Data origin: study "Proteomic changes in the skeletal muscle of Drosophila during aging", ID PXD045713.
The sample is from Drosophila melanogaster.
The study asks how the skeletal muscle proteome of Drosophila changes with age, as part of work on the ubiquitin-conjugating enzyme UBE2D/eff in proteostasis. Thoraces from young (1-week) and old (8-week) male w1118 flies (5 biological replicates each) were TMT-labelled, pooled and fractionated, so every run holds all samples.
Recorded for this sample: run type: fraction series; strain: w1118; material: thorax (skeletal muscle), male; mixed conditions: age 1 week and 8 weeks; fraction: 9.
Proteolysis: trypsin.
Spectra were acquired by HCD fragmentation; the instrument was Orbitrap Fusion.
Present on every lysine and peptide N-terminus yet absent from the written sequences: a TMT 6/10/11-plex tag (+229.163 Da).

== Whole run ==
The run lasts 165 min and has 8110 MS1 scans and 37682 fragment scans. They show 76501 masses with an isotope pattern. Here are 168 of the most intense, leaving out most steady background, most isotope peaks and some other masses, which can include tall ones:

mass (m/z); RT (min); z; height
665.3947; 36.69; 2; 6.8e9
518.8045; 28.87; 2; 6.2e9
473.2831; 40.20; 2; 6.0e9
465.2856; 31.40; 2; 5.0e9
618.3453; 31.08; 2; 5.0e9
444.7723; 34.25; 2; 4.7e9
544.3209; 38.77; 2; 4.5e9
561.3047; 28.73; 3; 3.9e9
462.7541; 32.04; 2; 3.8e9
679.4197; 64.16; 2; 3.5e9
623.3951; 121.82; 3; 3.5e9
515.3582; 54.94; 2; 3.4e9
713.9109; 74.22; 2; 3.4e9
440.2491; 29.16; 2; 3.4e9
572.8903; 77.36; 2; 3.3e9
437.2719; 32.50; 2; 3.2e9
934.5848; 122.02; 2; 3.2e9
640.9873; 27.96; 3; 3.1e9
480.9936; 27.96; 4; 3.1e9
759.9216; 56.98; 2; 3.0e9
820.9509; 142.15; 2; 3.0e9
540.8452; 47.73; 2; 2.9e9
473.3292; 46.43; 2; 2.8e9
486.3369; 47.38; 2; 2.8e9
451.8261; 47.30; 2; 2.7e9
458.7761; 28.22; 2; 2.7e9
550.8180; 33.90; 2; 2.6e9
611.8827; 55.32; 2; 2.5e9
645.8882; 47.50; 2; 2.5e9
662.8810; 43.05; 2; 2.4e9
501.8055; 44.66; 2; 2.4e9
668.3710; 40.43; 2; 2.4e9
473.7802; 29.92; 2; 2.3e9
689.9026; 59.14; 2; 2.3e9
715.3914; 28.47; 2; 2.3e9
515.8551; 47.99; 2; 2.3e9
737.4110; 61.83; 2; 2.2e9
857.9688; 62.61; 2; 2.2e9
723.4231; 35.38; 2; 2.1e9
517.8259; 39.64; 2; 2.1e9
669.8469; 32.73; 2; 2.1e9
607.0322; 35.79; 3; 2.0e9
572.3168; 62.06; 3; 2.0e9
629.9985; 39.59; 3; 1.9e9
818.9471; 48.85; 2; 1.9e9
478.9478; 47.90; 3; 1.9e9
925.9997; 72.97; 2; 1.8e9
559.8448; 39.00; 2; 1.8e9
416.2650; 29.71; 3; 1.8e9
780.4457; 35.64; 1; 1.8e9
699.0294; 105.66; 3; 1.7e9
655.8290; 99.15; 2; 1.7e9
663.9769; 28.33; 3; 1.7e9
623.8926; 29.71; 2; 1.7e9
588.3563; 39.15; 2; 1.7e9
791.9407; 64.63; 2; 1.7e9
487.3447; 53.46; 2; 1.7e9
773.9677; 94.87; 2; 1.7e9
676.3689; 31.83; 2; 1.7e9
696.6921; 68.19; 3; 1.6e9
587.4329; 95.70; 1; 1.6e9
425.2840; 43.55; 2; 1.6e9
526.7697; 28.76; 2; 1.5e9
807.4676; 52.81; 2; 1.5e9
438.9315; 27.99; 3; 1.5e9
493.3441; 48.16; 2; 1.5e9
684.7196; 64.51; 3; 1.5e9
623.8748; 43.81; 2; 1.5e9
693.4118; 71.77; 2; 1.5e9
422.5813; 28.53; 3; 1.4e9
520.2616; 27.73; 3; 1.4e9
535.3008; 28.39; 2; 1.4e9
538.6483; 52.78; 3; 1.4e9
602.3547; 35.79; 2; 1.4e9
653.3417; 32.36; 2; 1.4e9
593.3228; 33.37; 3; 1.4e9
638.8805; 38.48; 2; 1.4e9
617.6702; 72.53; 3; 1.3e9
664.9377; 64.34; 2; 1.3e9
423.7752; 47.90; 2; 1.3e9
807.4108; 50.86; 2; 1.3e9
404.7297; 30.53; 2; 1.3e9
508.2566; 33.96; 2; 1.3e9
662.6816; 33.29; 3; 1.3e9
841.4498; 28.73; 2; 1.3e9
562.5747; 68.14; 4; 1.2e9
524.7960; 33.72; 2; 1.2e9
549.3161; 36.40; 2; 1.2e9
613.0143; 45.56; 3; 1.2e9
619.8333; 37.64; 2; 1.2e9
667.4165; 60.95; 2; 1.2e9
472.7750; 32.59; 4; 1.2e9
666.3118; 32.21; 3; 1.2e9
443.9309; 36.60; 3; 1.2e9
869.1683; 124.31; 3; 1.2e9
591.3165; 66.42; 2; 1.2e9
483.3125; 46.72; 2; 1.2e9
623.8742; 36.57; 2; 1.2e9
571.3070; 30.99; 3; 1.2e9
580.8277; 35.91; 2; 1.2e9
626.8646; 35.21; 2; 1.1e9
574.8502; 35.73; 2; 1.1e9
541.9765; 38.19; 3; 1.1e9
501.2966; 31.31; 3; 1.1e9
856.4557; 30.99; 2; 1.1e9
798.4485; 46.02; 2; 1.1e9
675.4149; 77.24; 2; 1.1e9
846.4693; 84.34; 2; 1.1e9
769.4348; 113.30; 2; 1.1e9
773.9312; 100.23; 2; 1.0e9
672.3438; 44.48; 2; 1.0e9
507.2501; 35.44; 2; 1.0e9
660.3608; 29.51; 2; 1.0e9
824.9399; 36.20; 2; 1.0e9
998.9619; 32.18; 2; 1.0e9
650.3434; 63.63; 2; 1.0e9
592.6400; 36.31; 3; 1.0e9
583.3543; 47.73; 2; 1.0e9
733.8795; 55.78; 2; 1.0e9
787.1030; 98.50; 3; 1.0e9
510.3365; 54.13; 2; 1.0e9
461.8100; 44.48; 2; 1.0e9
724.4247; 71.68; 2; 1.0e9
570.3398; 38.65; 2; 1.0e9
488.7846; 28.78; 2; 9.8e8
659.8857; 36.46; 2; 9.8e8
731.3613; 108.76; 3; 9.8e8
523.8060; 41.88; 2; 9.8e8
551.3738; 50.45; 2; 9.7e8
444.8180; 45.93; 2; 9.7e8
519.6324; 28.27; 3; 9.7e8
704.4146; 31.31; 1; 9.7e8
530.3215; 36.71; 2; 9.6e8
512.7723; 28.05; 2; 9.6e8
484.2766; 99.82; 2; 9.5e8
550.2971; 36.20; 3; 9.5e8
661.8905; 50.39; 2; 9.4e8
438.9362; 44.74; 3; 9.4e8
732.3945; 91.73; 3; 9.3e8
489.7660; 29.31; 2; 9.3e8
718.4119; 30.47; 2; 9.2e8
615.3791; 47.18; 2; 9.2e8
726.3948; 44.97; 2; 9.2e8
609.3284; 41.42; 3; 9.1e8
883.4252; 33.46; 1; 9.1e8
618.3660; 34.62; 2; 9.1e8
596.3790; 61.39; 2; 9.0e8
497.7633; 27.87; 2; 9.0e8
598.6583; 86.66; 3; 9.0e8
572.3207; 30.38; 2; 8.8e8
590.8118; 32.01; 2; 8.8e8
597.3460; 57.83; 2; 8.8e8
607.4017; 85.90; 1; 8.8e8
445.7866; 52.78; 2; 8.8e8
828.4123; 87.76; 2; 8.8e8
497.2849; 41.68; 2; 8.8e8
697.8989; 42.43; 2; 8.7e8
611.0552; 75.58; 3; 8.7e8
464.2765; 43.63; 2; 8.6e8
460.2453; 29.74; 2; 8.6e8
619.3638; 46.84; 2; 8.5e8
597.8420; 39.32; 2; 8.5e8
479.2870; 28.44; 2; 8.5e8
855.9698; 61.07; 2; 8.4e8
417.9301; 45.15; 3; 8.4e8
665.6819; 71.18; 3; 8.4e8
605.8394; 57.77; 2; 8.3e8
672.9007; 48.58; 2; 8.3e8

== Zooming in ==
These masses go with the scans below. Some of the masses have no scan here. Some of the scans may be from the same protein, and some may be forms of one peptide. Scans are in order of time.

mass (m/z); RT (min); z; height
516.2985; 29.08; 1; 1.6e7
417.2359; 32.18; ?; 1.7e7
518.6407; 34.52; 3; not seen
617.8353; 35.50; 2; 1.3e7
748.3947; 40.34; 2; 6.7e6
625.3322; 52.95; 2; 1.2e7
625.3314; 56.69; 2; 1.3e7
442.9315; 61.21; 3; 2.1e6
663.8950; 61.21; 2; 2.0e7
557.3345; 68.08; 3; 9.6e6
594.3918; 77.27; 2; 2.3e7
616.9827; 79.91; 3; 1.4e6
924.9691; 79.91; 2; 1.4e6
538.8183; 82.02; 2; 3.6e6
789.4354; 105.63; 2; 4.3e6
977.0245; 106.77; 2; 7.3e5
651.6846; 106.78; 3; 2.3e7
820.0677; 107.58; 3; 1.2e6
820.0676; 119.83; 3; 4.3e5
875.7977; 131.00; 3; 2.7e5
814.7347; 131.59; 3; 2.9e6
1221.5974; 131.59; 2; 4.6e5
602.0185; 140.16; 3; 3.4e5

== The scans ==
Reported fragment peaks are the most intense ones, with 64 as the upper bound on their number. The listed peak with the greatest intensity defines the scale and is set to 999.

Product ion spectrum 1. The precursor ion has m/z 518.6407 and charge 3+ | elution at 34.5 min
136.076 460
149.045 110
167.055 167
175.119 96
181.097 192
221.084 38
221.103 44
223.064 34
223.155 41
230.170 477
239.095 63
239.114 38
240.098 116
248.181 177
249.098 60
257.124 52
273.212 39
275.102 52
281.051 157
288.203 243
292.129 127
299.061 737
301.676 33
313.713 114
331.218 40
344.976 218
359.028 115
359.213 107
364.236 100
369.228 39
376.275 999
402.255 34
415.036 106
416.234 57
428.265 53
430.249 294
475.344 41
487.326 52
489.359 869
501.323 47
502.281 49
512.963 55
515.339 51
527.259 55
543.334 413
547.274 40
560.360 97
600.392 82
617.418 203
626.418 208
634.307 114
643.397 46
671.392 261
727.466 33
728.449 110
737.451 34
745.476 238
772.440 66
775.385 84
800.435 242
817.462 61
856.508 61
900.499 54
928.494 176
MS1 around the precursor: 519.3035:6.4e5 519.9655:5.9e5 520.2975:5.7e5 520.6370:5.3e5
Interpretation: EALQEQHLK
How sure: almost certain
Interpreted peaks: 230.170: whole tag, 313.713: y3²⁺, 331.218: a1, 359.213: b1, 369.228: y4-NH3²⁺, 376.275: y1, 402.255: a2, 430.249: b2, 489.359: y2, 512.963: parent-NH3³⁺, 515.339: a3, 543.334: b3, 626.418: y3, 643.397: a4, 671.392: b4, 737.451: y4-NH3, 772.440: a5, 800.435: b5, 900.499: a6, 928.494: b6

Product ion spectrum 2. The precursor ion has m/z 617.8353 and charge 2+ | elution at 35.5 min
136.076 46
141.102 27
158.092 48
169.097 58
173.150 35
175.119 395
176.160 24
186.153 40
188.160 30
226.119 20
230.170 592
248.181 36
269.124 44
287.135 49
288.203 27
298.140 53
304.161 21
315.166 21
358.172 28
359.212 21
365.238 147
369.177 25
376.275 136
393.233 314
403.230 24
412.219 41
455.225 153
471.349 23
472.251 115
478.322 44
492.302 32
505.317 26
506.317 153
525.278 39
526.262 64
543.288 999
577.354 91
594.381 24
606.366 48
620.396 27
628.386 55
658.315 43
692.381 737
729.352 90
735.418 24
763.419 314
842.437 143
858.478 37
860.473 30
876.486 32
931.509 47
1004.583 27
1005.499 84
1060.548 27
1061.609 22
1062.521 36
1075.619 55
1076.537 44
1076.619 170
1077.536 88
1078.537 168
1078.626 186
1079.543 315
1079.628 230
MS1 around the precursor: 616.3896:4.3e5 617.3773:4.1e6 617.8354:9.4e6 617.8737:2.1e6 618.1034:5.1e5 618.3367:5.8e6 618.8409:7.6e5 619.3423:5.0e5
Interpretation: YVPQDVER
How sure: about even
Interpreted peaks: 136.076: imm(Y), 158.092: y1-NH3, 175.119: y1, 230.170: whole tag, 287.135: y2-NH3, 304.161: y2, 365.238: a1, 393.233: b1, 403.230: y3, 492.302: b2, 842.437: y7, 931.509: b6, 1060.548: b7

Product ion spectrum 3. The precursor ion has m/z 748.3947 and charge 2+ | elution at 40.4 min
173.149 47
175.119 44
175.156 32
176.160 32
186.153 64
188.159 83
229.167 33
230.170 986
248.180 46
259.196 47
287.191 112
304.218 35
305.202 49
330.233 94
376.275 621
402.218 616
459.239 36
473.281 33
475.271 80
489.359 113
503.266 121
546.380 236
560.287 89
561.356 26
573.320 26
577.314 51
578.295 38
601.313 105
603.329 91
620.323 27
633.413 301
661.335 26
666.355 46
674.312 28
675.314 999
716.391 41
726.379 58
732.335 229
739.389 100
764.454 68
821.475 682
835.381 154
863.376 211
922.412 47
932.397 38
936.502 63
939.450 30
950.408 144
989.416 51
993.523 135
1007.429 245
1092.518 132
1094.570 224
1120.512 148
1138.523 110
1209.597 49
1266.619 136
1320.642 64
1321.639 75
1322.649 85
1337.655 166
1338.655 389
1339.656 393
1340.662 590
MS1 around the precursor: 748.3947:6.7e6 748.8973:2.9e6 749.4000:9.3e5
Interpretation: GDTGDGMSGLK
How sure: almost certain
Interpreted peaks: 230.170: whole tag, 259.196: a1, 287.191: b1, 376.275: y1, 402.218: b2, 475.271: a3, 489.359: y2, 503.266: b3, 546.380: y3, 560.287: b4, 633.413: y4, 675.314: b5, 732.335: b6, 739.389: parent-H2O²⁺, 764.454: y5, 821.475: y6, 835.381: a7, 863.376: b7, 922.412: a8, 932.397: b8-H2O, 936.502: y7, 950.408: b8, 989.416: b9-H2O, 993.523: y8, 1007.429: b9, 1092.518: a10, 1094.570: y9, 1120.512: b10, 1209.597: y10

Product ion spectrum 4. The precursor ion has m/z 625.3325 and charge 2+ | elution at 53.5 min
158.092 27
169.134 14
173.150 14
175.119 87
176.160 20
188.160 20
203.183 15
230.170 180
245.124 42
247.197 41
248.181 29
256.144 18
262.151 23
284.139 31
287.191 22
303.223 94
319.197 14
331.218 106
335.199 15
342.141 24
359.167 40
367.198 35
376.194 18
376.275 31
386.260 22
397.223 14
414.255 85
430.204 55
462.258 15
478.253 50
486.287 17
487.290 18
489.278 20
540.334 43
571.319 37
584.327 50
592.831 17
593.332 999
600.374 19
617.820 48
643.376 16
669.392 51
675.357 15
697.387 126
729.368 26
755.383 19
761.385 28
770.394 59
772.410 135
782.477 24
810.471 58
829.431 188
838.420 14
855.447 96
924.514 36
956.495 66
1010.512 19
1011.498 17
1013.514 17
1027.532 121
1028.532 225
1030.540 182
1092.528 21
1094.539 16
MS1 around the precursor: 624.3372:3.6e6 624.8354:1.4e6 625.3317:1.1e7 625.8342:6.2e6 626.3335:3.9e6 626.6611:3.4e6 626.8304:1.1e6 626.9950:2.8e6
Interpretation: TM(+15.99)PWLNSR
How sure: almost certain
Interpreted peaks: 158.092: y1-NH3, 175.119: y1, 230.170: whole tag, 245.124: y2-NH3, 262.151: y2, 303.223: a1, 331.218: b1, 359.167: y3-NH3, 376.194: y3, 414.255: b2-CH4SO, 478.253: b2, 489.278: y4, 593.332: parent-CH4SO²⁺, 675.357: y5, 697.387: b4-CH4SO, 755.383: y6-NH3, 761.385: b4, 772.410: y6, 810.471: b5-CH4SO, 855.447: y7-CH4SO, 924.514: b6-CH4SO

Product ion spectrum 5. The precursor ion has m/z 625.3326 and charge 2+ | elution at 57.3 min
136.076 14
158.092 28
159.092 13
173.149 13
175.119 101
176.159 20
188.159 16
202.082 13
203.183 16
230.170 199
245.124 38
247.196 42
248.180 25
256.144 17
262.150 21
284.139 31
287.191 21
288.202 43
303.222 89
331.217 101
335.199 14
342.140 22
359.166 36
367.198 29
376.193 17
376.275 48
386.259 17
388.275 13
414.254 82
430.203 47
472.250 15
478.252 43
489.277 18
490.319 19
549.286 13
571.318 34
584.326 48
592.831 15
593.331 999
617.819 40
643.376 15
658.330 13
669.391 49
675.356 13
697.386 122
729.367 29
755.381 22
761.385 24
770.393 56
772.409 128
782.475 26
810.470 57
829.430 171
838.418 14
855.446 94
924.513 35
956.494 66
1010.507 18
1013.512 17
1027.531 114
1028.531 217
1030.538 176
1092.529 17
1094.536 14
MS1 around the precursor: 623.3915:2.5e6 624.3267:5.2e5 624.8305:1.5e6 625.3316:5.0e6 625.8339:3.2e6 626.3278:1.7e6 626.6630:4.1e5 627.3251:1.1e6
Same precursor as scan 4, but 4 min later. Shared peaks include that scan's b2, b4, y1, y2, y3, y4, y5 and y6.
Interpretation: TM(+15.99)PWLNSR
How sure: almost certain
Interpreted peaks: 158.092: y1-NH3, 159.092: imm(W), 175.119: y1, 230.170: whole tag, 245.124: y2-NH3, 262.150: y2, 303.222: a1, 331.217: b1, 359.166: y3-NH3, 376.193: y3, 414.254: b2-CH4SO, 472.250: y4-NH3, 478.252: b2, 489.277: y4, 593.331: parent-CH4SO²⁺, 658.330: y5-NH3, 675.356: y5, 697.386: b4-CH4SO, 755.381: y6-NH3, 761.385: b4, 772.409: y6, 810.470: b5-CH4SO, 855.446: y7-CH4SO, 924.513: b6-CH4SO

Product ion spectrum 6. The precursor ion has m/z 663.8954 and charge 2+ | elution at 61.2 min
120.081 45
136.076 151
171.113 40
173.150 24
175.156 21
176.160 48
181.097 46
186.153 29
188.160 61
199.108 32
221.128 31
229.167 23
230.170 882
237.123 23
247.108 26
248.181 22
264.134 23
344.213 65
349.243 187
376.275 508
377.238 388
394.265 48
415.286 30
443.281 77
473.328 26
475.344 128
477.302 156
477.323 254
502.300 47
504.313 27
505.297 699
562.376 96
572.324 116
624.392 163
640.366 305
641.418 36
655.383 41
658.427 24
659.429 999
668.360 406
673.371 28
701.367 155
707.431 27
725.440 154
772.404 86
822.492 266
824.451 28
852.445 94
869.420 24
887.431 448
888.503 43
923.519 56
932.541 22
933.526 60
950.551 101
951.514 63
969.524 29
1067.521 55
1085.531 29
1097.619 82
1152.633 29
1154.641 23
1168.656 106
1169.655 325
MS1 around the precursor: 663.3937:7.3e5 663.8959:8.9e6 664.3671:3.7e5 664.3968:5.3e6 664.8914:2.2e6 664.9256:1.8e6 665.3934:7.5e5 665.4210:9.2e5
Interpretation: FQYPSVK
How sure: almost certain
Interpreted peaks: 120.081: imm(F), 136.076: imm(Y), 230.170: whole tag, 349.243: a1, 376.275: y1, 377.238: b1, 475.344: y2, 477.302: a2, 505.297: b2, 562.376: y3, 640.366: a3, 641.418: y4-H2O, 655.383: parent-NH3²⁺, 659.429: y4, 668.360: b3, 822.492: y5, 824.451: a5, 852.445: b5, 923.519: a6, 932.541: y6-H2O, 933.526: y6-NH3, 950.551: y6, 951.514: b6

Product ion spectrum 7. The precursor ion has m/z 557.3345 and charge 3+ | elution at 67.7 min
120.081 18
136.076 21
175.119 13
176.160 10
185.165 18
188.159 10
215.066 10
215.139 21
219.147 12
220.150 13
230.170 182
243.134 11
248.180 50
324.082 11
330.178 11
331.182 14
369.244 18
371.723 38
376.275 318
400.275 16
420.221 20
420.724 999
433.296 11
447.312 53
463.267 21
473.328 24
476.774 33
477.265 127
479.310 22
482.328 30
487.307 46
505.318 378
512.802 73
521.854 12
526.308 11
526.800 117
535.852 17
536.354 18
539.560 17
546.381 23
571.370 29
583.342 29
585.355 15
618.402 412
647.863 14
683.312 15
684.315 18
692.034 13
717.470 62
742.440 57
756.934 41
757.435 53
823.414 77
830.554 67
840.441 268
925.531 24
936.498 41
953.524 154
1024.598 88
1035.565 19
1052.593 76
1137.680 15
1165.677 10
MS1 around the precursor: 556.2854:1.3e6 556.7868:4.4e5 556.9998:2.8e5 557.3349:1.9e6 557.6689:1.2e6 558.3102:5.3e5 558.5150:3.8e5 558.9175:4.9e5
Interpretation: RITWHELEK
How sure: about even
Interpreted peaks: 230.170: whole tag, 376.275: y1, 482.328: b2-NH3, 487.307: y2-H2O, 505.318: y2, 526.800: b6²⁺, 583.342: b7²⁺, 618.402: y3, 647.863: b8²⁺, 1024.598: a6, 1035.565: b6-NH3, 1052.593: b6, 1137.680: a7, 1165.677: b7

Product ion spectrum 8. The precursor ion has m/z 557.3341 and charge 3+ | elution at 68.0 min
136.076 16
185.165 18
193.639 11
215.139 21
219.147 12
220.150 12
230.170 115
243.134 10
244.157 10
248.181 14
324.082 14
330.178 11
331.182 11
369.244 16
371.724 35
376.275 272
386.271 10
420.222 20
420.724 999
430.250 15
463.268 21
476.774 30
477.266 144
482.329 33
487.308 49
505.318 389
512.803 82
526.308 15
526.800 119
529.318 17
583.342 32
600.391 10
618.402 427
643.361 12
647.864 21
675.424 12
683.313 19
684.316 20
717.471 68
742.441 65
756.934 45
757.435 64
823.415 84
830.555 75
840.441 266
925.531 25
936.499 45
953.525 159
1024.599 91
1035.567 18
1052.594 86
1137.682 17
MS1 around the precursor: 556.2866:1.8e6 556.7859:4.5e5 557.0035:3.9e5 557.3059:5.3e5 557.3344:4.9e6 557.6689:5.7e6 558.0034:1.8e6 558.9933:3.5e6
Interpretation: RITWHELEK
How sure: highly likely
Interpreted peaks: 193.639: b1²⁺, 230.170: whole tag, 244.157: y2-H2O²⁺, 376.275: y1, 386.271: b1, 482.329: b2-NH3, 487.308: y2-H2O, 505.318: y2, 526.800: b6²⁺, 583.342: b7²⁺, 600.391: b3, 618.402: y3, 647.864: b8²⁺, 1035.567: b6-NH3, 1052.594: b6

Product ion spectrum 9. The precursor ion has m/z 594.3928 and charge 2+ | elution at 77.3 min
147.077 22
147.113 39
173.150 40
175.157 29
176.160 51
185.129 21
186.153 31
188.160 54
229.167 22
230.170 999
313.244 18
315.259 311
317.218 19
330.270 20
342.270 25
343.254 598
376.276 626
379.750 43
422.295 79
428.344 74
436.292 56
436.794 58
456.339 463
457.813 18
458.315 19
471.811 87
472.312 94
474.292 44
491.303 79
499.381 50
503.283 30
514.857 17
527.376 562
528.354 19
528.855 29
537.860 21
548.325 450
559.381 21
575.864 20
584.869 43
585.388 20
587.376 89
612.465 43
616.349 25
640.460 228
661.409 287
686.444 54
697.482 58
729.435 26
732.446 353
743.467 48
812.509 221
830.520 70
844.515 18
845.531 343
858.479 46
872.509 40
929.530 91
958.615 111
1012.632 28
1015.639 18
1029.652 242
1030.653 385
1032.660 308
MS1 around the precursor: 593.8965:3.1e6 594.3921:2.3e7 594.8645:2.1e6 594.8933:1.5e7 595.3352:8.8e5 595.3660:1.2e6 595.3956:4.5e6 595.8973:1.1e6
Interpretation: LLAIGDK
How sure: almost certain
Interpreted peaks: 185.129: internal LA, 230.170: whole tag, 315.259: a1, 343.254: b1, 376.276: y1, 428.344: a2, 456.339: b2, 491.303: y2, 499.381: a3, 527.376: b3, 548.325: y3, 585.388: parent-H2O²⁺, 612.465: a4, 640.460: b4, 661.409: y4, 697.482: b5, 732.446: y5, 812.509: b6, 845.531: y6

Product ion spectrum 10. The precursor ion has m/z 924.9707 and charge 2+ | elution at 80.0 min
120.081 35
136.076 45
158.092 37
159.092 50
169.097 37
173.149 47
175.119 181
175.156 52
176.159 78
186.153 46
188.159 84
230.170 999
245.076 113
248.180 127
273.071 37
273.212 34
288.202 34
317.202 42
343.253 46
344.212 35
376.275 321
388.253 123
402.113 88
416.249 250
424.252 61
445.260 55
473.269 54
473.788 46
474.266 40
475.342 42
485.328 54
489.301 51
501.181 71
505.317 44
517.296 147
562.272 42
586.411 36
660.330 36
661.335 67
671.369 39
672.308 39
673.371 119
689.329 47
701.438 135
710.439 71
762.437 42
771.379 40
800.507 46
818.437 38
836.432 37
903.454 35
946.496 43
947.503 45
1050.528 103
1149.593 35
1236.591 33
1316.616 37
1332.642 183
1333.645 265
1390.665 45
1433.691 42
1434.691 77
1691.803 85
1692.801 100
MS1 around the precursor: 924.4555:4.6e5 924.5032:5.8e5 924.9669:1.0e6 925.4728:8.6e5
Interpretation: WTPGFQQNVWNSR
How sure: almost certain
Interpreted peaks: 120.081: imm(F), 158.092: y1-NH3, 159.092: imm(W), 175.119: y1, 230.170: whole tag, 388.253: a1, 416.249: b1, 489.301: a2, 517.296: b2, 562.272: y4, 661.335: y5, 671.369: b4, 672.308: internal PGFQQN, 818.437: b5, 946.496: b6, 947.503: b6 isotope, 1332.642: y11, 1333.645: y11 isotope, 1433.691: y12

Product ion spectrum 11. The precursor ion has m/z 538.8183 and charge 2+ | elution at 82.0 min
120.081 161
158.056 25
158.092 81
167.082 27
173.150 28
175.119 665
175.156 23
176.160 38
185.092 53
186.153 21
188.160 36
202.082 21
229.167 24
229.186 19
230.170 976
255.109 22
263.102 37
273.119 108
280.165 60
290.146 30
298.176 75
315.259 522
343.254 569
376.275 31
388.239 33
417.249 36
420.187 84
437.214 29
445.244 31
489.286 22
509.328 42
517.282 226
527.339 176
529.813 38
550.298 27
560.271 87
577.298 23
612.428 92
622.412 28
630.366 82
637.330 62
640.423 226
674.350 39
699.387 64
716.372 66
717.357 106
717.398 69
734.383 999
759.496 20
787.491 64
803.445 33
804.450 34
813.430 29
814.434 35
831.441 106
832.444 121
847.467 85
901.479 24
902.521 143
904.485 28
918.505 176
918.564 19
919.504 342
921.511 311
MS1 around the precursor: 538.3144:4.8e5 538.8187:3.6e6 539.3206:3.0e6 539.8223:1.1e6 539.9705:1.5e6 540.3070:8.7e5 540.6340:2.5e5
Interpretation: IPSLFDR
How sure: almost certain
Interpreted peaks: 120.081: imm(F), 158.092: y1-NH3, 167.082: internal PS-H2O, 175.119: y1, 185.092: internal PS, 230.170: whole tag, 263.102: internal FD, 273.119: y2-NH3, 280.165: internal PSL-H2O, 290.146: y2, 298.176: internal PSL, 315.259: a1, 343.254: b1, 420.187: y3-NH3, 437.214: y3, 445.244: internal PSLF, 509.328: b3-H2O, 527.339: b3, 529.813: parent-H2O²⁺, 550.298: y4, 560.271: internal PSLFD, 612.428: a4, 622.412: b4-H2O, 637.330: y5, 640.423: b4, 716.372: y6-H2O, 717.357: y6-NH3, 734.383: y6, 759.496: a5, 787.491: b5, 902.521: b6

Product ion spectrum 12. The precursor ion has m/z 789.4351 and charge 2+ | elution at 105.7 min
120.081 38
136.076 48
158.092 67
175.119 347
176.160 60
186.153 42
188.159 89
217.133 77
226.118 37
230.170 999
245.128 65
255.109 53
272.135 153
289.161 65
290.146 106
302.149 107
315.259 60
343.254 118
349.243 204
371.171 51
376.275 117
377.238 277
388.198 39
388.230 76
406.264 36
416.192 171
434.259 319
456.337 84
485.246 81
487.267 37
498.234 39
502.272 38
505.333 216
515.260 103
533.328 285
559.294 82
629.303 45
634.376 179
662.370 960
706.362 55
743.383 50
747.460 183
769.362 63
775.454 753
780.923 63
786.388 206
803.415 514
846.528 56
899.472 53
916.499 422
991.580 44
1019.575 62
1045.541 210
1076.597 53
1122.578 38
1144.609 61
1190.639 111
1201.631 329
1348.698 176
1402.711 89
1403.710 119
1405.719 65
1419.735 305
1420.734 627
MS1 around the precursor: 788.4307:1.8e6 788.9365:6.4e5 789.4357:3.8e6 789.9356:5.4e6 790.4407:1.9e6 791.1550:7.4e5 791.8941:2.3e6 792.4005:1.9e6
Interpretation: FGVELPFGNVNR
How sure: almost certain
Interpreted peaks: 120.081: imm(F), 158.092: y1-NH3, 175.119: y1, 217.133: internal PF-CO, 230.170: whole tag, 245.128: internal PF, 272.135: y2-NH3, 289.161: y2, 302.149: internal PFG, 349.243: a1, 377.238: b1, 388.230: y3, 406.264: a2, 416.192: internal PFGN, 434.259: b2, 485.246: y4-NH3, 502.272: y4, 505.333: a3, 515.260: internal PFGNV, 533.328: b3, 559.294: y5, 629.303: internal PFGNVN, 634.376: a4, 662.370: b4, 706.362: y6, 747.460: a5, 775.454: b5, 780.923: parent-NH3²⁺, 786.388: y7-NH3, 803.415: y7, 899.472: y8-NH3, 916.499: y8, 991.580: a7, 1019.575: b7, 1045.541: y9, 1076.597: b8, 1144.609: y10, 1190.639: b9, 1201.631: y11

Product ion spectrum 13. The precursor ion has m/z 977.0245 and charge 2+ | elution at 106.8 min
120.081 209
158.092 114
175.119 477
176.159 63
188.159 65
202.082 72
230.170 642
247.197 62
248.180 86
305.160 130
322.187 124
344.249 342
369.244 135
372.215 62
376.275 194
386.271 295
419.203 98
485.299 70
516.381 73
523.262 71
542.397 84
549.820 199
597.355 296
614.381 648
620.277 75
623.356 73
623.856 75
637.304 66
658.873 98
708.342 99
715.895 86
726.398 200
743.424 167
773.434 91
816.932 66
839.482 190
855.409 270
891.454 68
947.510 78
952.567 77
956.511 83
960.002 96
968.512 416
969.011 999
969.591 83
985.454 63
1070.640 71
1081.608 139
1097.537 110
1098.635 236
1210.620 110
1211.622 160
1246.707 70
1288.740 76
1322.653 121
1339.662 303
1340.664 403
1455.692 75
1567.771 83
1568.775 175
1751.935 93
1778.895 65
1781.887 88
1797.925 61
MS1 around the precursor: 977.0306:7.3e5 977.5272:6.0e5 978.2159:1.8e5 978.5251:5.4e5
Interpretation: RLDEILEFANSNFR
How sure: almost certain
Interpreted peaks: 120.081: imm(F), 158.092: y1-NH3, 175.119: y1, 202.082: internal NS, 230.170: whole tag, 305.160: y2-NH3, 322.187: y2, 386.271: b1, 419.203: y3-NH3, 523.262: y4, 549.820: b7²⁺, 597.355: b3-NH3, 614.381: b3, 620.277: y5-NH3, 623.356: b8²⁺, 623.856: b8²⁺ isotope, 637.304: y5, 658.873: b9²⁺, 708.342: y6, 715.895: b10²⁺, 726.398: b4-NH3, 743.424: b4, 839.482: b5-NH3, 855.409: y7, 952.567: b6-NH3, 968.512: parent-NH3²⁺, 969.591: b6, 1070.640: a7, 1081.608: b7-NH3, 1097.537: y9, 1098.635: b7, 1210.620: y10, 1211.622: y10 isotope, 1339.662: y11, 1340.664: y11 isotope, 1567.771: y13

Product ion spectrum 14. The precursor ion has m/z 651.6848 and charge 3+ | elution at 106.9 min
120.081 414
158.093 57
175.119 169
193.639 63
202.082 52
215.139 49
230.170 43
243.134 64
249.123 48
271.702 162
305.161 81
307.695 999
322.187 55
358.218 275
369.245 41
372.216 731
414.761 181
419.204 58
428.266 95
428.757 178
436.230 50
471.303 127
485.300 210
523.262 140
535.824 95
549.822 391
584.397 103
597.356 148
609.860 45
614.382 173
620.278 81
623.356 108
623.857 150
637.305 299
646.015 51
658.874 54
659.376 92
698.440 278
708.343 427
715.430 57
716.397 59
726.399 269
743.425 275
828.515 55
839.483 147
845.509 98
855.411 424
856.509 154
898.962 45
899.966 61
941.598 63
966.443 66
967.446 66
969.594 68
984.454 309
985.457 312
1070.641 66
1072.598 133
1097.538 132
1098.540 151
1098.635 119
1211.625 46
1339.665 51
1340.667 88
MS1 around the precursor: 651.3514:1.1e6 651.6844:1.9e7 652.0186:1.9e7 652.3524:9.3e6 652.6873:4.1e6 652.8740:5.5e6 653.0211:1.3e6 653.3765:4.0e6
The same neutral mass as scan 13, at another charge and at about the same time. The peaks in common include that scan's y1, y2, y4, y5, y6, y7, y9 and y11.
Interpretation: RLDEILEFANSNFR
How sure: almost certain
Interpreted peaks: 120.081: imm(F), 158.093: y1-NH3, 175.119: y1, 193.639: b1²⁺, 202.082: internal NS, 215.139: internal EI-CO, 230.170: whole tag, 243.134: internal EI, 305.161: y2-NH3, 307.695: b3²⁺, 322.187: y2, 372.216: b4²⁺, 419.204: y3-NH3, 428.757: b5²⁺, 436.230: y3, 485.300: b6²⁺, 523.262: y4, 549.822: b7²⁺, 597.356: b3-NH3, 614.382: b3, 620.278: y5-NH3, 623.356: b8²⁺, 623.857: b8²⁺ isotope, 637.305: y5, 646.015: parent-NH3³⁺, 658.874: b9²⁺, 708.343: y6, 715.430: a4, 726.399: b4-NH3, 743.425: b4, 828.515: a5, 839.483: b5-NH3, 855.411: y7, 856.509: b5, 941.598: a6, 966.443: y8-H2O, 967.446: y8-H2O isotope, 969.594: b6, 984.454: y8, 985.457: y8 isotope, 1070.641: a7, 1097.538: y9, 1098.540: y9 isotope, 1098.635: b7, 1339.665: y11

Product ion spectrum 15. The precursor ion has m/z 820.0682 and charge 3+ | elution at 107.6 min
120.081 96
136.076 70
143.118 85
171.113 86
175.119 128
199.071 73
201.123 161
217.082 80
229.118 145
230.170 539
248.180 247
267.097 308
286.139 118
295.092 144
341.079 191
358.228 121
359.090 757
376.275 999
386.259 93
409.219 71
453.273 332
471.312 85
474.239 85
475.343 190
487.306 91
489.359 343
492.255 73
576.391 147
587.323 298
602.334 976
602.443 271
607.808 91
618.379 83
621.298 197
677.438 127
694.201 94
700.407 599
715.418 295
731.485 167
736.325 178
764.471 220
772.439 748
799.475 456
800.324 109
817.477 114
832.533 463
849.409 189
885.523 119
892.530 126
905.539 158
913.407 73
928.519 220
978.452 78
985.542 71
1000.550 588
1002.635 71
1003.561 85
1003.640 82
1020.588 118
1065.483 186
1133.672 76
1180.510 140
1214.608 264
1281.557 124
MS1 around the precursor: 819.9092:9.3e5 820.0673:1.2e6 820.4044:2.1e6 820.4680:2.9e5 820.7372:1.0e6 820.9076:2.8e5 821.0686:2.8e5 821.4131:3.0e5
Interpretation: GVTDIGLDLTDSEIDEM(+15.99)FSR
How sure: almost certain
Interpreted peaks: 120.081: imm(F), 175.119: y1, 230.170: whole tag, 286.139: internal DIG, 386.259: b2, 409.219: y3, 487.306: b3, 492.255: y4-CH4SO, 602.334: b4, 621.298: y5-CH4SO, 715.418: b5, 736.325: y6-CH4SO, 772.439: b6, 800.324: y6, 849.409: y7-CH4SO, 885.523: b7, 913.407: y7, 978.452: y8-CH4SO, 1000.550: b8, 1065.483: y9-CH4SO, 1180.510: y10-CH4SO, 1281.557: y11-CH4SO

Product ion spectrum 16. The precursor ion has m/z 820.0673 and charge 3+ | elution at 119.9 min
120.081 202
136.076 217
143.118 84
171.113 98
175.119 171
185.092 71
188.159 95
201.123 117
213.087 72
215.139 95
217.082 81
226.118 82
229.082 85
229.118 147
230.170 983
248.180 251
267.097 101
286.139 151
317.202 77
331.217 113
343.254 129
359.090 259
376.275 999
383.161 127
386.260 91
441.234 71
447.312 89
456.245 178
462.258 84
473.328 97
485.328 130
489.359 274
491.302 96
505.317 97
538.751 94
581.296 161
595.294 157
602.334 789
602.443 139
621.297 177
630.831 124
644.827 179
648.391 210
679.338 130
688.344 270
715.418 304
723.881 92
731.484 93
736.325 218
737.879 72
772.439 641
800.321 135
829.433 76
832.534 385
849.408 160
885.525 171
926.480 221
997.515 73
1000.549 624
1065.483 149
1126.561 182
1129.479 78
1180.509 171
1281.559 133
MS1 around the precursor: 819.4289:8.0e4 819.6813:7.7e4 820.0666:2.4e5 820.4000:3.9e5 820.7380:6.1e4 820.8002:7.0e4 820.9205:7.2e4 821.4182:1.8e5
The same precursor as scan 15, but 12 min later. Shared peaks include that scan's b2, b4, b5, b6, b7, b8, y1 and y6.
Interpretation: GVTDIGLDLTDSEIDEM(+15.99)FSR
How sure: highly likely
Interpreted peaks: 120.081: imm(F), 175.119: y1, 230.170: whole tag, 286.139: internal DIG, 386.260: b2, 602.334: b4, 621.297: y5-CH4SO, 715.418: b5, 736.325: y6-CH4SO, 772.439: b6, 800.321: y6, 849.408: y7-CH4SO, 885.525: b7, 1000.549: b8, 1065.483: y9-CH4SO, 1129.479: y9, 1180.509: y10-CH4SO, 1281.559: y11-CH4SO

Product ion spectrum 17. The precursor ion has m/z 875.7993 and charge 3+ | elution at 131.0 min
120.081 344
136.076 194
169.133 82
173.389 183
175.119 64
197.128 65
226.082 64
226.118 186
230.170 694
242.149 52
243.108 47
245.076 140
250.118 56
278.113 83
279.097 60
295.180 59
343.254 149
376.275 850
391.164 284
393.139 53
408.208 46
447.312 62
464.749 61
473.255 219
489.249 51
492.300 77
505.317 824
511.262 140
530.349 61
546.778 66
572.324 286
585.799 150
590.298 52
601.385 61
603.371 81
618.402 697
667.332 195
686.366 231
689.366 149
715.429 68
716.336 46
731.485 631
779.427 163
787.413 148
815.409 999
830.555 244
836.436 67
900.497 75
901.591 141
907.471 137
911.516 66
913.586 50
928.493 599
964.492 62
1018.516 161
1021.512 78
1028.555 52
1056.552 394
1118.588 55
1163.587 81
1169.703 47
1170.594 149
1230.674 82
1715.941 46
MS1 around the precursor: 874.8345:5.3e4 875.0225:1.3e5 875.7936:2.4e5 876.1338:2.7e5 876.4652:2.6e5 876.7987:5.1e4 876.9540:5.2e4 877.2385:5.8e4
Interpretation: NEVNELQNYDEFAVLLEK
How sure: almost certain
Interpreted peaks: 120.081: imm(F), 136.076: imm(Y), 230.170: whole tag, 242.149: internal LQ, 243.108: internal QN, 245.076: internal DE, 250.118: internal NY-CO, 278.113: internal NY, 279.097: internal YD, 376.275: y1, 393.139: internal NYD, 473.255: b2, 505.317: y2, 572.324: b3, 618.402: y3, 686.366: b4, 731.485: y4, 787.413: a5, 815.409: b5, 830.555: y5, 900.497: a6, 901.591: y6, 928.493: b6, 1028.555: a7, 1056.552: b7, 1170.594: b8

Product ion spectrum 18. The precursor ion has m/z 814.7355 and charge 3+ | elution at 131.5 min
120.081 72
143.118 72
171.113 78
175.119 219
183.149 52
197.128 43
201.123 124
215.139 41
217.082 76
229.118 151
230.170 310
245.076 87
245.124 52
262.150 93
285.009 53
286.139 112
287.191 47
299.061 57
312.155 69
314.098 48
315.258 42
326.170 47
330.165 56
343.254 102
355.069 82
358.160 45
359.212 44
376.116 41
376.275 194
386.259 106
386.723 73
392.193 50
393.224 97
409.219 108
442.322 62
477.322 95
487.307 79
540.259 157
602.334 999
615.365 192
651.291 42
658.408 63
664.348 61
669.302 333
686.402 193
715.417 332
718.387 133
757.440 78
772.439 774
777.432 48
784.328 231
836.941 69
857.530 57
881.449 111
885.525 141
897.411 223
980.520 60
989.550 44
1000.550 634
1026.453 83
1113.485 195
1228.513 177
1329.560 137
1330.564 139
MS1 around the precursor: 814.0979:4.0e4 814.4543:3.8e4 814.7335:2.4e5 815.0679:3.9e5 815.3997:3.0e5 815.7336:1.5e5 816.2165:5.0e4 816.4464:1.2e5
Relative to scan 16, this peptide measures about 16.00 Da lighter. Recurring here: scan 16's b2, b4, b5, b6, b7, b8 and y1. Moved by the same mass: scan 16's y6 to 784.328, y9 to 1113.485.
Interpretation: GVTDIGLDLTDSEIDEMFSR
How sure: almost certain
Interpreted peaks: 120.081: imm(F), 143.118: internal IG-CO, 171.113: internal IG, 175.119: y1, 197.128: internal LT-H2O, 201.123: internal VT, 215.139: internal LT, 217.082: internal TD, 229.118: internal DI, 230.170: whole tag, 245.076: internal DE, 245.124: y2-NH3, 262.150: y2, 286.139: internal DIG, 287.191: b1, 312.155: internal TDI-H2O, 330.165: internal TDI, 358.160: internal EID, 376.116: internal DEM, 386.259: b2, 392.193: y3-NH3, 409.219: y3, 487.307: b3, 540.259: y4, 602.334: b4, 651.291: y5-H2O, 669.302: y5, 715.417: b5, 772.439: b6, 784.328: y6, 857.530: a7, 885.525: b7, 897.411: y7, 1000.550: b8, 1026.453: y8, 1113.485: y9, 1228.513: y10, 1329.560: y11, 1330.564: y11 isotope

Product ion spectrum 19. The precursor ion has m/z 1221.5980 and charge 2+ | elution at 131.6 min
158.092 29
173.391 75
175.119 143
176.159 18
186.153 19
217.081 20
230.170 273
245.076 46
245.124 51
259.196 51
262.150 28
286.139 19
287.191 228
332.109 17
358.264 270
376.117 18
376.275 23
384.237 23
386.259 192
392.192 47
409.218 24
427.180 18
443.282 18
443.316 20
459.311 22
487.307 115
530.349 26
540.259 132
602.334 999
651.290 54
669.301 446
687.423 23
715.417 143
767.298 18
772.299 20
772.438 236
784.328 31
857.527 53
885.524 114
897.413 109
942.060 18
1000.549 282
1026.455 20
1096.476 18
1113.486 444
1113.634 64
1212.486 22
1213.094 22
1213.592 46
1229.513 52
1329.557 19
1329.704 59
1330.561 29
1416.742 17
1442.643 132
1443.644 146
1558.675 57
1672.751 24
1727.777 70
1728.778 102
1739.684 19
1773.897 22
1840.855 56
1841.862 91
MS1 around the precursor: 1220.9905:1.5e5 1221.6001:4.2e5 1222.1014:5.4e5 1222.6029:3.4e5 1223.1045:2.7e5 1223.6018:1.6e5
The same neutral mass as scan 18, in a different charge state and at about the same time. Recurring here: scan 18's y3, y4, y5, y6, y7, y8, y9 and y11.
Interpretation: GVTDIGLDLTDSEIDEMFSR
How sure: almost certain
Interpreted peaks: 158.092: y1-NH3, 175.119: y1, 217.081: internal TD, 230.170: whole tag, 245.076: internal DE, 245.124: y2-NH3, 259.196: a1, 262.150: y2, 286.139: internal DIG, 287.191: b1, 332.109: internal DSE, 358.264: a2, 376.117: internal DEM, 386.259: b2, 392.192: y3-NH3, 409.218: y3, 459.311: a3, 487.307: b3, 540.259: y4, 602.334: b4, 651.290: y5-H2O, 669.301: y5, 687.423: a5, 715.417: b5, 767.298: y6-NH3, 772.438: b6, 784.328: y6, 857.527: a7, 885.524: b7, 897.413: y7, 1000.549: b8, 1026.455: y8, 1113.486: y9, 1113.634: b9, 1213.094: parent-NH3²⁺, 1213.592: parent-NH3²⁺ isotope, 1329.557: y11, 1329.704: b11, 1330.561: y11 isotope, 1416.742: b12, 1442.643: y12, 1443.644: y12 isotope, 1727.777: y15, 1728.778: y15 isotope, 1773.897: b15, 1840.855: y16, 1841.862: y16 isotope

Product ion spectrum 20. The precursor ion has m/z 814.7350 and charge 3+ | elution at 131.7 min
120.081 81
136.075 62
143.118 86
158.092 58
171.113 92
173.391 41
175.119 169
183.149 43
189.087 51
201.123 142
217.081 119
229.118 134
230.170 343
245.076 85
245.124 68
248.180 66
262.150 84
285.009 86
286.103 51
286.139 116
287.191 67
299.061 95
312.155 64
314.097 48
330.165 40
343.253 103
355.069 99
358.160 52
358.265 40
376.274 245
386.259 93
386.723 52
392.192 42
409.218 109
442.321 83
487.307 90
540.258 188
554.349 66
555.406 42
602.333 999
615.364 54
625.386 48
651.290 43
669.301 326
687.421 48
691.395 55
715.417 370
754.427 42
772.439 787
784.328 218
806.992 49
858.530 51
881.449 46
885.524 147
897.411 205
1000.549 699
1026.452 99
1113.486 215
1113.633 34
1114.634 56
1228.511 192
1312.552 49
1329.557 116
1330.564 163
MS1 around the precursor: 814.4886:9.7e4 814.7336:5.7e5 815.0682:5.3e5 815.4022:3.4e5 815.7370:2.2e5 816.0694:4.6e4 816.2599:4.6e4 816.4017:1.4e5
The same precursor as scan 18 and at about the same time. Recurring here: that scan's y4, y5, y6, y7, y8, y9, y10 and y11.
Interpretation: GVTDIGLDLTDSEIDEMFSR
How sure: almost certain
Interpreted peaks: 120.081: imm(F), 143.118: internal IG-CO, 158.092: y1-NH3, 171.113: internal IG, 175.119: y1, 189.087: internal TD-CO, 201.123: internal VT, 217.081: internal TD, 229.118: internal DI, 230.170: whole tag, 245.076: internal DE, 245.124: y2-NH3, 262.150: y2, 286.139: internal DIG, 287.191: b1, 312.155: internal TDI-H2O, 330.165: internal TDI, 358.160: internal EID, 358.265: a2, 386.259: b2, 392.192: y3-NH3, 409.218: y3, 487.307: b3, 540.258: y4, 602.333: b4, 651.290: y5-H2O, 669.301: y5, 687.421: a5, 715.417: b5, 754.427: b6-H2O, 772.439: b6, 784.328: y6, 885.524: b7, 897.411: y7, 1000.549: b8, 1026.452: y8, 1113.486: y9, 1113.633: b9, 1228.511: y10, 1329.557: y11, 1330.564: y11 isotope

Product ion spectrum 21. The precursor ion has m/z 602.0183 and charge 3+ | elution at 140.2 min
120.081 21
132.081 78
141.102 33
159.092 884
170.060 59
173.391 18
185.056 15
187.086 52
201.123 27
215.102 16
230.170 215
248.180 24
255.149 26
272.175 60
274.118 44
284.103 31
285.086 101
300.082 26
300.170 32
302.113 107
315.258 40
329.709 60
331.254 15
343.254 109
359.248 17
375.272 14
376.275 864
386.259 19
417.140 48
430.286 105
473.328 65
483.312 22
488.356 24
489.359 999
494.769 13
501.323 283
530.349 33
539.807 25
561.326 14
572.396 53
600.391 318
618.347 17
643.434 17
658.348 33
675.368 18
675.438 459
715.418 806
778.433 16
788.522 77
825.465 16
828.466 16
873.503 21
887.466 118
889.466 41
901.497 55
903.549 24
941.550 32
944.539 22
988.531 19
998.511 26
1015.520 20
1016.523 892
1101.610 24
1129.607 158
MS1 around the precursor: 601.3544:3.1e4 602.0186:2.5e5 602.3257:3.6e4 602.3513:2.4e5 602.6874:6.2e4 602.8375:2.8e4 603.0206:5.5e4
Interpretation: LSAVDWDLWLK
How sure: almost certain
Interpreted peaks: 159.092: imm(W), 215.102: internal VD, 230.170: whole tag, 272.175: internal LW-CO, 274.118: internal DW-CO, 300.170: internal LW, 302.113: internal DW, 315.258: a1, 329.709: y3-NH3²⁺, 343.254: b1, 359.248: y1-NH3, 376.275: y1, 417.140: internal DWD, 430.286: b2, 473.328: a3, 483.312: b3-H2O, 489.359: y2, 501.323: b3, 572.396: a4, 600.391: b4, 675.438: y3, 715.418: b5, 788.522: y4, 873.503: a6, 901.497: b6, 903.549: y5, 988.531: a7, 998.511: b7-H2O, 1016.523: b7, 1101.610: a8, 1129.607: b8

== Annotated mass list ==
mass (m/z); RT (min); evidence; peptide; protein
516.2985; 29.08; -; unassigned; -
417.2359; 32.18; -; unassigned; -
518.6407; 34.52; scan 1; EALQEQHLK; Midasin (A8DYB0)
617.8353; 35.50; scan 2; YVPQDVER (uncertain); Midasin (A8DYB0), if the peptide is right
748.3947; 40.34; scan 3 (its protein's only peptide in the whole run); GDTGDGMSGLK; Uncharacterized protein, isoform B (B7YZU1) (rests on one peptide)
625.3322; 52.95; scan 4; TM(+15.99)PWLNSR; Actn
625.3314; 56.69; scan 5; TM(+15.99)PWLNSR; Actn
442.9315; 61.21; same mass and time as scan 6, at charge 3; FQYPSVK; GH17516p (Q8T0N5)
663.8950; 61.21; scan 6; FQYPSVK; GH17516p (Q8T0N5)
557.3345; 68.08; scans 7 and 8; RITWHELEK; GH17516p (Q8T0N5)
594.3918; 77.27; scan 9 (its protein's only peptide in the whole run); LLAIGDK; Tomosyn (rests on one peptide)
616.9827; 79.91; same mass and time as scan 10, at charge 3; WTPGFQQNVWNSR; GH17516p (Q8T0N5)
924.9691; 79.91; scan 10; WTPGFQQNVWNSR; GH17516p (Q8T0N5)
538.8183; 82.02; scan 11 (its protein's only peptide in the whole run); IPSLFDR; SF1 (rests on one peptide)
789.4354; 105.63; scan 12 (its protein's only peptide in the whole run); FGVELPFGNVNR; Nbr (rests on one peptide)
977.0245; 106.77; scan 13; RLDEILEFANSNFR; Leukotriene A(4) hydrolase (Q9VJ39)
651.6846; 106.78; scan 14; RLDEILEFANSNFR; Leukotriene A(4) hydrolase (Q9VJ39)
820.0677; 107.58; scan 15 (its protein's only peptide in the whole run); GVTDIGLDLTDSEIDEM(+15.99)FSR; MIP06012p (Q9VG26) (rests on one peptide)
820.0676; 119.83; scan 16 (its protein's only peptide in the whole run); GVTDIGLDLTDSEIDEM(+15.99)FSR; MIP06012p (Q9VG26) (rests on one peptide)
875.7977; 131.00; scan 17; NEVNELQNYDEFAVLLEK; Midasin (A8DYB0)
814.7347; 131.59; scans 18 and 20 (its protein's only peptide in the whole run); GVTDIGLDLTDSEIDEMFSR; MIP06012p (Q9VG26) (rests on one peptide)
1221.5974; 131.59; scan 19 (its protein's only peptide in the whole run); GVTDIGLDLTDSEIDEMFSR; MIP06012p (Q9VG26) (rests on one peptide)
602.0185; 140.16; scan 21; LSAVDWDLWLK; Leukotriene A(4) hydrolase (Q9VJ39)

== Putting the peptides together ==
- Scans 1 and 17: 2 peptides of Midasin (Dmel\CG13185, A8DYB0). These scans cover residues 3069-3086 and 4488-4496 of its 5526 residues. Scan 2 may belong here too.
- Scans 6, 8 and 10: 3 peptides of GH17516p (Dmel\CG8768, Q8T0N5). These scans cover residues 45-53, 78-90 and 286-292 of its 302 residues. Scan 7 may belong here too.
- Scans 13, 14 and 21: 2 peptides of Leukotriene A(4) hydrolase (pepCG10602, Q9VJ39). These scans cover residues 511-521 and 624-637 of its 684 residues.